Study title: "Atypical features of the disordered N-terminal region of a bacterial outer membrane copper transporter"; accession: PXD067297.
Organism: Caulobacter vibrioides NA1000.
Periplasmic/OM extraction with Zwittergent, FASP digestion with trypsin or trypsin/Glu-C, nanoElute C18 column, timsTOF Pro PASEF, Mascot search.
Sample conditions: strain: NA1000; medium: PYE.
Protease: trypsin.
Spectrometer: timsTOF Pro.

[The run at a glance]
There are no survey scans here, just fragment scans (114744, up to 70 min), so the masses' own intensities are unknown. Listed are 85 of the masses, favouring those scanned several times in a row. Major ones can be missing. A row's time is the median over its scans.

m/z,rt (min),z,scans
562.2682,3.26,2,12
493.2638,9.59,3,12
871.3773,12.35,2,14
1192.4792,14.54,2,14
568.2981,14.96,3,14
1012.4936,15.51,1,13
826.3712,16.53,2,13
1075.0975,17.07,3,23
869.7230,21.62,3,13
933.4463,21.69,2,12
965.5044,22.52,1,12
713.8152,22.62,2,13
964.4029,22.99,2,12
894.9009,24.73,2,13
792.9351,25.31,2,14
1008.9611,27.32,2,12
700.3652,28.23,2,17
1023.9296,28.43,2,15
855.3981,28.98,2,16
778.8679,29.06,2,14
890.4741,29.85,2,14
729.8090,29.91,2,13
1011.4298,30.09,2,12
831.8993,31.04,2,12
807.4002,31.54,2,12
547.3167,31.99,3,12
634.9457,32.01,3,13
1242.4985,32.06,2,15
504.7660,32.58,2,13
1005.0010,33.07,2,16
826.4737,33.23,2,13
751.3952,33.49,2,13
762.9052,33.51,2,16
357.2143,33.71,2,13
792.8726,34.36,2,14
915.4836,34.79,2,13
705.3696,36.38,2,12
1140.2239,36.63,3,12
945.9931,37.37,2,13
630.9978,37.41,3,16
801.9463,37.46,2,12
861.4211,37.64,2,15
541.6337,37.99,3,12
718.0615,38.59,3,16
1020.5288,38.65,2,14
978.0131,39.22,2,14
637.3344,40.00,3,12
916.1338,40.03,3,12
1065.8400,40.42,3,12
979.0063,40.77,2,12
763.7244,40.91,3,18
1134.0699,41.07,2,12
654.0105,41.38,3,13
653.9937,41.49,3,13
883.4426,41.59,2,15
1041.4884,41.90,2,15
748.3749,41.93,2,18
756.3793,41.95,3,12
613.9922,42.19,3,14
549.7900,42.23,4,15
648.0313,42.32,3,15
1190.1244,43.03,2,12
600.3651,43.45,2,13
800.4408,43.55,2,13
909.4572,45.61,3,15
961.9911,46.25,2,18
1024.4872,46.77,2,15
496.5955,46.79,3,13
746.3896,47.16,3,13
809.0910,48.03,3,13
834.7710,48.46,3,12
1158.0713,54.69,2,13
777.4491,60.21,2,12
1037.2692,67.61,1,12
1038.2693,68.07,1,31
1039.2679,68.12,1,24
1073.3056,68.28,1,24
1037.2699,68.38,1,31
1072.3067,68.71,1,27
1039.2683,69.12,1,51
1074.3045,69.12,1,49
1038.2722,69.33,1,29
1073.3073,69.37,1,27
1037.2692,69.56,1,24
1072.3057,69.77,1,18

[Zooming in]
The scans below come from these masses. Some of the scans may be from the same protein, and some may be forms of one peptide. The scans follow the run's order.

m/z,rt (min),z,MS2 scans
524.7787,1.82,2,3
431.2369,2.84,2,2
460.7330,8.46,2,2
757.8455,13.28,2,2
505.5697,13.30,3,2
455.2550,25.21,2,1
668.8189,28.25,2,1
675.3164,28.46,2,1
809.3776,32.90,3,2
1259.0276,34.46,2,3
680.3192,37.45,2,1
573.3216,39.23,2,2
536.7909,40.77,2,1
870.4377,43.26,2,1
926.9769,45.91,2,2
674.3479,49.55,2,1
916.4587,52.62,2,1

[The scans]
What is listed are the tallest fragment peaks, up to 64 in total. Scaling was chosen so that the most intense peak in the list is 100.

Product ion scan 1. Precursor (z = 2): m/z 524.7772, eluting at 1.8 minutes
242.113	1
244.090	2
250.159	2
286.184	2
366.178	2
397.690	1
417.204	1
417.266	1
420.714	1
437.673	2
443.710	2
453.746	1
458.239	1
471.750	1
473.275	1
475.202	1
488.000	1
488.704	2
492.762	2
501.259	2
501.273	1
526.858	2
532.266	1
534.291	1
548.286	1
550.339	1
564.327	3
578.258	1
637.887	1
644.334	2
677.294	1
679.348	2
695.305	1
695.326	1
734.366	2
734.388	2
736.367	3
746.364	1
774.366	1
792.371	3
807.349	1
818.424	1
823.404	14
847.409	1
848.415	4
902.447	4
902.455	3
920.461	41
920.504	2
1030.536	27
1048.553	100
Match: KPSGDFNRK
Match confidence: confident
Other possibilities: none found
Peak assignments:
m/z 1048.55: prec
m/z 920.46: y8
m/z 823.40: y7
m/z 902.45: b8
m/z 736.37: y6
m/z 564.33: y4
m/z 679.35: y5
m/z 286.18: y2-17
m/z 242.11: int. PSG

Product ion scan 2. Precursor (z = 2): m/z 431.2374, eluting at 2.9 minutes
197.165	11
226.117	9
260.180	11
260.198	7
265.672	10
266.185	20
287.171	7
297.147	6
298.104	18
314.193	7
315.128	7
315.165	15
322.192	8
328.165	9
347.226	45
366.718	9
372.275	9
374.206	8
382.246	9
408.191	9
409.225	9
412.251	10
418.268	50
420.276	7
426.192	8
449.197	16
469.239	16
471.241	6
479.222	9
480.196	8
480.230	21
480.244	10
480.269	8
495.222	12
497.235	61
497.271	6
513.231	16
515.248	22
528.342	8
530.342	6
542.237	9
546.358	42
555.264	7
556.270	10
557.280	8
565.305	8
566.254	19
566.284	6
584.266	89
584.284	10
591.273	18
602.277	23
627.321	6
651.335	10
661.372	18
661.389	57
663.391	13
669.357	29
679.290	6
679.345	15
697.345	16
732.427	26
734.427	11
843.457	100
Match: EADKASIK
Match confidence: confident
Other possibilities: none found
Peak assignments:
m/z 584.27: b6-18
m/z 497.24: b5-18
m/z 661.39: y6
m/z 418.27: y4
m/z 347.23: y3
m/z 546.36: y5
m/z 732.43: y7
m/z 602.28: b6
m/z 515.25: b5
m/z 298.10: b3-18
m/z 697.35: b7-18
m/z 315.17: int. ADK
m/z 366.72: y7^2
m/z 322.19: y6-18^2
m/z 260.20: y2
m/z 287.17: int. KAS

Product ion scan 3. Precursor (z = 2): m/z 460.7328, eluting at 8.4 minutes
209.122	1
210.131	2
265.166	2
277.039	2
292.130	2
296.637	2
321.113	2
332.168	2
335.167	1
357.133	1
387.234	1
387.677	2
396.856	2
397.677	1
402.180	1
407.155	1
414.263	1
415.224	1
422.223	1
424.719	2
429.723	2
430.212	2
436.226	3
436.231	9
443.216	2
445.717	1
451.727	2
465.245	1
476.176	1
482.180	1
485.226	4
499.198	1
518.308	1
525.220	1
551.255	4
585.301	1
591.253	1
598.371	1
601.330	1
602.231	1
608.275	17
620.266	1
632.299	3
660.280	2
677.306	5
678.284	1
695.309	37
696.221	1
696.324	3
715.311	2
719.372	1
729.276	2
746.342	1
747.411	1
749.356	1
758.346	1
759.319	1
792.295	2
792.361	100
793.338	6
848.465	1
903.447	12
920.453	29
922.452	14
Against scan 1, this peptide measures about 128.09 Da lighter. Moved by the same mass: that scan's y4 to 436.23 (y3 here), y5 to 551.26 (y4 here), y6 to 608.28 (y5 here), y7 to 695.31 (y6 here), y8 to 792.36 (y7 here).
Match: KPSGDFNR
Match confidence: confident
Other possibilities: none found
Peak assignments:
m/z 792.36: y7
m/z 695.31: y6
m/z 920.45: prec
m/z 608.28: y5
m/z 436.23: y3
m/z 677.31: y6-18
m/z 551.26: y4
m/z 485.23: b5
m/z 632.30: b6
m/z 451.73: prec-18^2
m/z 387.68: y7-18^2
m/z 678.28: y6-17
m/z 591.25: y5-17
m/z 407.16: int. SGDF
m/z 746.34: b7

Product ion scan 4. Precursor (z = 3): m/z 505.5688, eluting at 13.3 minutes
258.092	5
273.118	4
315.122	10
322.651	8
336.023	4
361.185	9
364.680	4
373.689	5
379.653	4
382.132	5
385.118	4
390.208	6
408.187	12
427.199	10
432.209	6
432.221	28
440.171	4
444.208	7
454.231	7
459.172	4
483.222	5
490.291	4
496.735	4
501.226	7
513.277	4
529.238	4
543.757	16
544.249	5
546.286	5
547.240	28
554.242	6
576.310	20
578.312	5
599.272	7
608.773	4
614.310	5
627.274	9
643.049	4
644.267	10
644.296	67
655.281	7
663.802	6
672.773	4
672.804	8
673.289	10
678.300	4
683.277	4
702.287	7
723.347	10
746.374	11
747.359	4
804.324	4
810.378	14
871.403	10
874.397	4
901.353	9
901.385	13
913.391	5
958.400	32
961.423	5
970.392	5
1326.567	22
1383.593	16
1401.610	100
Match: LGEEKGPC[+57.0215]PDAADR
Match confidence: confident
Other possibilities: none found
Peak assignments:
m/z 1401.61: y13
m/z 644.30: y6
m/z 958.40: y9
m/z 547.24: y5
m/z 432.22: y4
m/z 1326.57: y12-18
m/z 1383.59: y13-18
m/z 543.76: y10^2
m/z 901.39: y8
m/z 871.40: b8
m/z 427.20: b8-18^2
m/z 361.19: y3
m/z 627.27: y6-17
m/z 322.65: y6^2
m/z 672.80: y12^2
m/z 444.21: int. GEEK
m/z 599.27: y11-18^2
m/z 663.80: y12-18^2
m/z 258.09: int. PC[+57.0215]
m/z 614.31: b6
m/z 529.24: y5-18
m/z 273.12: y2-17
m/z 804.32: y7
Probably co-isolated: SISM[+15.9949]SVAGSR, charge 2, m/z 505.75; its peaks: y4 390.21, y6 576.31, y7 723.35, y8 810.38

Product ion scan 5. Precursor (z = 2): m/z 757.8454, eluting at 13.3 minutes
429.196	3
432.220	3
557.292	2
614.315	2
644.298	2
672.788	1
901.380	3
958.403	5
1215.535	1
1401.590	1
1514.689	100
Same neutral mass as scan 4, in a different charge state and at about the same time. Shared peaks include scan 4's b6, y4, y6, y8, y9, y12^2 and y13.
Match: LGEEKGPC[+57.0215]PDAADR
Match confidence: confident
Other possibilities: none found
Peak assignments:
m/z 1514.69: prec
m/z 958.40: y9
m/z 901.38: y8
m/z 432.22: y4
m/z 429.20: b4
m/z 644.30: y6
m/z 557.29: b5
m/z 614.32: b6
m/z 1215.54: y11
m/z 1401.59: y13
m/z 672.79: y12^2

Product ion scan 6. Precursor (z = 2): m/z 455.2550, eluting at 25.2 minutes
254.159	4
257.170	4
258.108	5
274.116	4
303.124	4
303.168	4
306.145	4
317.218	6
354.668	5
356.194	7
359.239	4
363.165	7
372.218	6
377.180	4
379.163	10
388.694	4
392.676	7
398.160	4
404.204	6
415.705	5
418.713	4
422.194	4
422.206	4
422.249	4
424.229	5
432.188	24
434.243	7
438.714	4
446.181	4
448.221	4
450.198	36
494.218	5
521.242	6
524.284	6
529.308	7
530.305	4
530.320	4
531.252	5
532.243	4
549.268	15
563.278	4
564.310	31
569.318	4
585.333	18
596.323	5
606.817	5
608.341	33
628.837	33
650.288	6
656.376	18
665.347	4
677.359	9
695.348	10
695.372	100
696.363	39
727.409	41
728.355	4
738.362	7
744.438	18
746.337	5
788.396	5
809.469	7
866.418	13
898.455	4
Match: TLSGSFAVK
Match confidence: fairly confident
Other possibilities: none found
Peak assignments:
m/z 695.37: y7
m/z 608.34: y6
m/z 379.16: int. SGSF
m/z 677.36: y7-18
m/z 363.17: int. GSFA
m/z 317.22: y3
m/z 306.15: int. SFA

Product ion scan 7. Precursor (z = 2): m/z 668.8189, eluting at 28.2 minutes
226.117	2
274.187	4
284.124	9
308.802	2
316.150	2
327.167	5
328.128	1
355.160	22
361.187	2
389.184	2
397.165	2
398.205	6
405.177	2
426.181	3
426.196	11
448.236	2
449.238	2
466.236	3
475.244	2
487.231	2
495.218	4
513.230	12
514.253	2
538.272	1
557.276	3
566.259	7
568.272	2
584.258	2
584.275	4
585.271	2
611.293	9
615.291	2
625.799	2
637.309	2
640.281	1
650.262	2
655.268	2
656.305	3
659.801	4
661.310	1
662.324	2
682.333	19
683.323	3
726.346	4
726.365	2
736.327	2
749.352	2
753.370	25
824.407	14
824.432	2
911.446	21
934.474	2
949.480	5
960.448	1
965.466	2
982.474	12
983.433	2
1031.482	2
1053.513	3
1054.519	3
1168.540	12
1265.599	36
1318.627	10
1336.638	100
Match: APDAASAAAYAAMR
Match confidence: confident
Other possibilities: none found
Peak assignments:
m/z 1336.64: prec
m/z 1265.60: y13
m/z 753.37: y7
m/z 355.16: b4
m/z 911.45: y9
m/z 682.33: y6
m/z 824.41: y8
m/z 982.47: y10
m/z 513.23: b6
m/z 1168.54: y12
m/z 426.20: b5
m/z 611.29: y5
m/z 284.12: b3
m/z 566.26: b7-18
m/z 398.21: a5
m/z 327.17: a4
m/z 659.80: prec-18^2
m/z 495.22: b6-18
m/z 584.28: b7
m/z 726.35: b9
m/z 1054.52: y11 iso1
m/z 1053.51: y11
m/z 448.24: y4
m/z 965.47: y10-17
m/z 1031.48: b12
m/z 960.45: b11

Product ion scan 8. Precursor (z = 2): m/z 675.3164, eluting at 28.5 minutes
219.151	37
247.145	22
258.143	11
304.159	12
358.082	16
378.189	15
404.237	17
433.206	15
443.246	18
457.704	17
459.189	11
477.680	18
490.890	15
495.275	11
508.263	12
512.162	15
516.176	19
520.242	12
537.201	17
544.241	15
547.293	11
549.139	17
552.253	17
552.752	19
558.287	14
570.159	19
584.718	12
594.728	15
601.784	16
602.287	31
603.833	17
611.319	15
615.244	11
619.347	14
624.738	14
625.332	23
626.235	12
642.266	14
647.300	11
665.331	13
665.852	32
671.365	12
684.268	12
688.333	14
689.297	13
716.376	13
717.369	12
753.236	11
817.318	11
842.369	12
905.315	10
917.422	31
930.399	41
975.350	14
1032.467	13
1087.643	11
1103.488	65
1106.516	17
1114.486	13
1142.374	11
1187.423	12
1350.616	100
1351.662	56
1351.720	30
Match: FVADC[+57.0215]SHLWSK
Match confidence: confident
Other possibilities: none found
Peak assignments:
m/z 1103.49: y9
m/z 930.40: b8
m/z 219.15: a2
m/z 917.42: y7
m/z 247.15: b2
m/z 552.75: y9^2 iso1
m/z 552.25: y9^2
m/z 601.78: y10^2
m/z 433.21: b4
m/z 1032.47: y8
m/z 817.32: b7

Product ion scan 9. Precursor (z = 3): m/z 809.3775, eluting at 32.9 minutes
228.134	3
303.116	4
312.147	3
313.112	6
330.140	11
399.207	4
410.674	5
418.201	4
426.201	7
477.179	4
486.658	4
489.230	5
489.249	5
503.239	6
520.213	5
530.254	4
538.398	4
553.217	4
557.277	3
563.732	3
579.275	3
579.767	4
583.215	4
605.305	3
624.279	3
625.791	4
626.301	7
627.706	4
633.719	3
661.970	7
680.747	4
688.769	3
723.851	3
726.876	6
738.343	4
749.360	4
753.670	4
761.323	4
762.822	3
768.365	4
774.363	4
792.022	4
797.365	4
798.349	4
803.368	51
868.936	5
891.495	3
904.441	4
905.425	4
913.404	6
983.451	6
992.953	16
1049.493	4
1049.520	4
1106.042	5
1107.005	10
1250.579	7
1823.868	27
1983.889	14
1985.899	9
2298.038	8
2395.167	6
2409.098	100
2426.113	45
Match: QSNLC[+57.0215]SEIMLHTGTDHLGQER
Match confidence: fairly confident
Other possibilities: none found
Peak assignments:
m/z 803.37: prec-18^3
m/z 2426.11: prec
m/z 1823.87: y16
m/z 1983.89: y17
m/z 330.14: b3
m/z 2298.04: y20
m/z 426.20: b4-17
m/z 1250.58: y11
m/z 313.11: b3-17
m/z 983.45: y17-18^2
m/z 489.25: y4
m/z 868.94: y15^2
m/z 625.79: y11^2
m/z 557.28: y10^2

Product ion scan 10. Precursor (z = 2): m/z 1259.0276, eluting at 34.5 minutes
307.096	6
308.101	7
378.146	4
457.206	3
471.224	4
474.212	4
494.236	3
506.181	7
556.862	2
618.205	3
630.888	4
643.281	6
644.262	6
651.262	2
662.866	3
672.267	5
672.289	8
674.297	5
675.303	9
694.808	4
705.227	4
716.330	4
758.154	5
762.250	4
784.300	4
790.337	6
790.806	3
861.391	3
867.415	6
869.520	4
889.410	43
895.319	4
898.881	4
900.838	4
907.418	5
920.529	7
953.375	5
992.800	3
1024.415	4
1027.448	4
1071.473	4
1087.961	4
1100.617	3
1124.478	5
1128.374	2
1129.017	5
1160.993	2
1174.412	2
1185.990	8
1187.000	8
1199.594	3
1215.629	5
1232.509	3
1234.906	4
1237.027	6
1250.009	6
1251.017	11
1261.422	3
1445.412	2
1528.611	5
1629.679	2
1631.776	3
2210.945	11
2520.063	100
Match: AEAAAGGFDVPEKTDYDEC[+57.0215]LAC[+57.0215]Q
Match confidence: fairly confident
Other possibilities: none found
Peak assignments:
m/z 889.41: b10
m/z 2210.95: b21
m/z 675.30: b8
m/z 1185.99: b22^2
m/z 1250.01: prec-18^2
m/z 790.34: b9
m/z 378.15: y3
m/z 895.32: y7
m/z 471.22: b6
m/z 1087.96: y19^2
m/z 651.26: y5

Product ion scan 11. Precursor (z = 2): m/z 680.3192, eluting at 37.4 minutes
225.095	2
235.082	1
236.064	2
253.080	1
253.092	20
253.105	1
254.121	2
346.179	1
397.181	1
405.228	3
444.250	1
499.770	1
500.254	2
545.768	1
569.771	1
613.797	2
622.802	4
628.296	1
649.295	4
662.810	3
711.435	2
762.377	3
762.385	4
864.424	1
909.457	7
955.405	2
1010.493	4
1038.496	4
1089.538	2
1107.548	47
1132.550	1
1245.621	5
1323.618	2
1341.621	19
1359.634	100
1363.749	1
Match: DHPTFIEDVMR
Match confidence: confident
Other possibilities: none found
Peak assignments:
m/z 1359.63: prec
m/z 1107.55: y9
m/z 253.09: b2
m/z 909.46: y7
m/z 1010.49: y8
m/z 649.30: y5
m/z 622.80: y10^2
m/z 762.39: y6
m/z 405.23: y3
m/z 1089.54: y9-18
m/z 225.10: a2
m/z 955.41: b8
m/z 613.80: y10-18^2
m/z 235.08: b2-18
m/z 545.77: y9-17^2

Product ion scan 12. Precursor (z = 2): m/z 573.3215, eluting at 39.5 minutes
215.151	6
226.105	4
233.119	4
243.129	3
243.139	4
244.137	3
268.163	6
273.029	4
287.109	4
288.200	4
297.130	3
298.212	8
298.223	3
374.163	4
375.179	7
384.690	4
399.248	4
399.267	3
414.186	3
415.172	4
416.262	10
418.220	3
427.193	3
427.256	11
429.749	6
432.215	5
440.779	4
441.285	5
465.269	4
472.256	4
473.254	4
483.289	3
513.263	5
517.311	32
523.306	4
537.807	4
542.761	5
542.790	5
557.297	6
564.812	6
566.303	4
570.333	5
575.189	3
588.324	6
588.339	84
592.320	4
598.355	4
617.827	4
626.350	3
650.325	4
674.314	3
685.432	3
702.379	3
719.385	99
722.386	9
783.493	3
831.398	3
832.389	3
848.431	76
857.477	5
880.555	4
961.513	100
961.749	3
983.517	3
Match: ALLEMATQLR
Match confidence: confident
Other possibilities: none found
Peak assignments:
m/z 961.51: y8
m/z 719.39: y6
m/z 588.34: y5
m/z 848.43: y7
m/z 517.31: y4
m/z 427.26: b4
m/z 416.26: y3
m/z 298.21: b3
m/z 564.81: prec-17^2
m/z 570.33: y5-18
m/z 288.20: y2
m/z 472.26: y8-18^2
m/z 537.81: y9^2
m/z 831.40: y7-17

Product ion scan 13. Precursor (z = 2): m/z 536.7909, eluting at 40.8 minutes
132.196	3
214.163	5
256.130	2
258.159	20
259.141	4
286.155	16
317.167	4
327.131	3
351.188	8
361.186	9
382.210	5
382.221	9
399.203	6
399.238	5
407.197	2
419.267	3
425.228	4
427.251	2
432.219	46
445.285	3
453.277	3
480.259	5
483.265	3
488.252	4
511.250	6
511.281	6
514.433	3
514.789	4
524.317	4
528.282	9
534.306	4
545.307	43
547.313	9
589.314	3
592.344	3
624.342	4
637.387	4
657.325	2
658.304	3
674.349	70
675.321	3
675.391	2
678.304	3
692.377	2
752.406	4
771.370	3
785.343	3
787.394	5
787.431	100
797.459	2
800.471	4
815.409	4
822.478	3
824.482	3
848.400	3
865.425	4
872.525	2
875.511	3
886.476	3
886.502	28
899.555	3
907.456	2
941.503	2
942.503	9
Match: WVIELAADR
Match confidence: confident
Other possibilities: none found
Peak assignments:
m/z 787.43: y7
m/z 674.35: y6
m/z 432.22: y4
m/z 545.31: y5
m/z 886.50: y8
m/z 258.16: a2
m/z 286.16: b2
m/z 361.19: y3
m/z 528.28: b4
m/z 399.24: b3
m/z 657.33: y6-17

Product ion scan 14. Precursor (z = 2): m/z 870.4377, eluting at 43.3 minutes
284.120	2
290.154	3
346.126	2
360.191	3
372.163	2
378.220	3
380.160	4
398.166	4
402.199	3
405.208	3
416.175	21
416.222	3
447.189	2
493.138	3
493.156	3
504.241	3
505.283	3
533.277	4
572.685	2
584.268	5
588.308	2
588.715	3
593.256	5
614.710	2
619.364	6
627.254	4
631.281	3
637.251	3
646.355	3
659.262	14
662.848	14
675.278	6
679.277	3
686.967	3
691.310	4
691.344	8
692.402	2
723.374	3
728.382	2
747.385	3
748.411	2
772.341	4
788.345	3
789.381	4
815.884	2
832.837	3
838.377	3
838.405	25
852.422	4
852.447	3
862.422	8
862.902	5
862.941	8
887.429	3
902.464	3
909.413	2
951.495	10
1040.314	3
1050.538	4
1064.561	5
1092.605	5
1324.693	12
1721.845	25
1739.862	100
Match: QTGEPYLIFSDTVNR
Match confidence: fairly confident
Other possibilities: none found
Peak assignments:
m/z 1739.86: prec
m/z 838.41: y7
m/z 416.18: b4
m/z 659.26: b6-17
m/z 662.85: y11^2
m/z 1324.69: y11
m/z 951.50: y8
m/z 691.34: y6
m/z 1064.56: y9
m/z 772.34: b7-17
m/z 789.38: b7
m/z 398.17: b4-18
m/z 902.46: b8
m/z 447.19: int. GEPY

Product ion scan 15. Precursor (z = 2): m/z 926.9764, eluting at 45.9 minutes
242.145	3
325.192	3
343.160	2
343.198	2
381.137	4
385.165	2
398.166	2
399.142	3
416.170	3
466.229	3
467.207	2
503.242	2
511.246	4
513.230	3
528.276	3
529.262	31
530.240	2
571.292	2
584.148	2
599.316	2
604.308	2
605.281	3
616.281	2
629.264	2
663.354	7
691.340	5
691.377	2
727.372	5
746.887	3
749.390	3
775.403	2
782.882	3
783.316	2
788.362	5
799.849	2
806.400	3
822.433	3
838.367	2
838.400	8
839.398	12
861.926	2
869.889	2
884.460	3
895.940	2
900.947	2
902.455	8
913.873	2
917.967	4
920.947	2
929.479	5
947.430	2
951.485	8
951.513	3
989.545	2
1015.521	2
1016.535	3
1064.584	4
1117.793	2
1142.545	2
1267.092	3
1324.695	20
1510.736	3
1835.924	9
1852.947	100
Compared with scan 14, this peptide measures about 113.08 Da heavier. Shared peaks include that scan's y6, y7, y8, y9 and y11. Shifted by that mass: scan 14's b4 to 529.26 (b5 here), b7 to 902.46 (b8 here).
Match: LQTGEPYLIFSDTVNR
Match confidence: confident
Other possibilities: none found
Peak assignments:
m/z 1852.95: prec
m/z 529.26: b5
m/z 1324.70: y11
m/z 902.46: b8
m/z 838.40: y7
m/z 951.49: y8
m/z 727.37: y12^2
m/z 691.34: y6
m/z 917.97: prec-18^2
m/z 511.25: b5-18
m/z 1064.58: y9
m/z 746.89: y13-18^2
m/z 325.19: b3-18
m/z 884.46: b8-18
m/z 806.40: y14^2
m/z 1510.74: y13
m/z 604.31: y5
m/z 343.20: b3
m/z 861.93: y15-17^2

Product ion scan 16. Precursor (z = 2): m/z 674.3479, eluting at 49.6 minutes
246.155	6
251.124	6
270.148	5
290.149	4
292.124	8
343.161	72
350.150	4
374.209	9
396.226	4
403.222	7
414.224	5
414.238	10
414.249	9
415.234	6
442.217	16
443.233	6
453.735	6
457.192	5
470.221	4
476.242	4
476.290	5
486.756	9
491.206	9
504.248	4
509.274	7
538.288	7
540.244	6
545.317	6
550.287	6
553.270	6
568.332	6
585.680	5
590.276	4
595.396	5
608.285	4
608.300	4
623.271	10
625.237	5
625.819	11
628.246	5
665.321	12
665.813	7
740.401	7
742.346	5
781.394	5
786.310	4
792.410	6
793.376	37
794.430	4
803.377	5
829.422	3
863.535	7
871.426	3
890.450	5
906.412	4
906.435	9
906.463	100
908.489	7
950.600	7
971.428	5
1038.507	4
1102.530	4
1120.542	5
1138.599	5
Match: LDNVLQDFIDR
Match confidence: confident
Other possibilities: none found
Peak assignments:
m/z 906.46: y7
m/z 343.16: b3
m/z 793.38: y6
m/z 665.32: y5
m/z 403.22: y3
m/z 538.29: b5-17
m/z 453.74: y7^2
m/z 550.29: y4
m/z 290.15: y2
m/z 1102.53: y9-17

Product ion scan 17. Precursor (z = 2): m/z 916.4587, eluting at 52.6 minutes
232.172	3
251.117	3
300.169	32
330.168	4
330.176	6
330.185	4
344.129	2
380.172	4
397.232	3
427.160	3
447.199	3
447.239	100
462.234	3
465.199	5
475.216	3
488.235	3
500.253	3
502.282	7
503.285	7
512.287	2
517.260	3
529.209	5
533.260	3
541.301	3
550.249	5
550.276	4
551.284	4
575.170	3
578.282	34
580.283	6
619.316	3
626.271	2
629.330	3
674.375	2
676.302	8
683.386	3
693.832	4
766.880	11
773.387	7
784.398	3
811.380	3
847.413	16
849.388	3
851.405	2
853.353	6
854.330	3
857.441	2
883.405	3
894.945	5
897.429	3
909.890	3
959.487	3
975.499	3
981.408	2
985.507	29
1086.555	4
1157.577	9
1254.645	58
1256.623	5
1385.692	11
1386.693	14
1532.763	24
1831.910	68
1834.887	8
Match: LWFMPATPVLSNGGADR
Match confidence: fairly confident
Other possibilities: none found
Peak assignments:
m/z 447.24: b3
m/z 1831.91: prec
m/z 1254.65: y13
m/z 578.28: b4
m/z 300.17: b2
m/z 985.51: y10
m/z 1532.76: y15
m/z 847.41: b7
m/z 1386.69: y14 iso1
m/z 1385.69: y14
m/z 766.88: y15^2
m/z 1157.58: y12
m/z 676.30: y7
m/z 465.20: int. WFM
m/z 1086.56: y11
m/z 619.32: y13-17^2
m/z 851.41: y16-17^2

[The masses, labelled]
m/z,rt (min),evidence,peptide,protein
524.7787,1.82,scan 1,KPSGDFNRK,Ribonucleoside-diphosphate reductase (A0A0H3CC10)
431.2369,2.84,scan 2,EADKASIK,Ribonucleoside-diphosphate reductase (A0A0H3CC10)
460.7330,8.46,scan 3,KPSGDFNR,Ribonucleoside-diphosphate reductase (A0A0H3CC10)
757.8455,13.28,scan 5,LGEEKGPC[+57.0215]PDAADR,Ribonucleoside-diphosphate reductase (A0A0H3CC10)
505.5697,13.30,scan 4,LGEEKGPC[+57.0215]PDAADR,Ribonucleoside-diphosphate reductase (A0A0H3CC10)
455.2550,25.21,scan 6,TLSGSFAVK,Ribonucleoside-diphosphate reductase (A0A0H3CC10)
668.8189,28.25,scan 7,APDAASAAAYAAMR,Ribonucleoside-diphosphate reductase (A0A0H3CC10)
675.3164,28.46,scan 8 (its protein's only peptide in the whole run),FVADC[+57.0215]SHLWSK,Dimeric ferredoxin-like protein (A0A0H3C9L3) (rests on one peptide)
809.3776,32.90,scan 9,QSNLC[+57.0215]SEIMLHTGTDHLGQER,Ribonucleoside-diphosphate reductase (A0A0H3CC10)
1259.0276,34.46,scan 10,AEAAAGGFDVPEKTDYDEC[+57.0215]LAC[+57.0215]Q,Ribonucleoside-diphosphate reductase (A0A0H3CC10)
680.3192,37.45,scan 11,DHPTFIEDVMR,Ribonucleoside-diphosphate reductase (A0A0H3CC10)
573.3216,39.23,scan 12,ALLEMATQLR,Uncharacterized protein (A0A0H3C3P6)
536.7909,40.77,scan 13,WVIELAADR,Ribonucleoside-diphosphate reductase (A0A0H3CC10)
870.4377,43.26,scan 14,QTGEPYLIFSDTVNR,Ribonucleoside-diphosphate reductase (A0A0H3CC10)
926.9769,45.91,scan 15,LQTGEPYLIFSDTVNR,Ribonucleoside-diphosphate reductase (A0A0H3CC10)
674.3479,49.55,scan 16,LDNVLQDFIDR,Ribonucleoside-diphosphate reductase (A0A0H3CC10)
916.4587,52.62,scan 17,LWFMPATPVLSNGGADR,Ribonucleoside-diphosphate reductase (A0A0H3CC10)

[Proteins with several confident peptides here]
- Scans 1, 2, 3, 4, 5, 6, 7, 9, 10, 11, 13, 14, 15, 16 and 17: 14 peptides of Ribonucleoside-diphosphate reductase (CCNA_03607, A0A0H3CC10). These scans cover residues 93-109, 210-218, 270-285, 300-320, 339-349, 351-375, 416-437, 478-486, 539-547 and 605-627 of its 627 residues.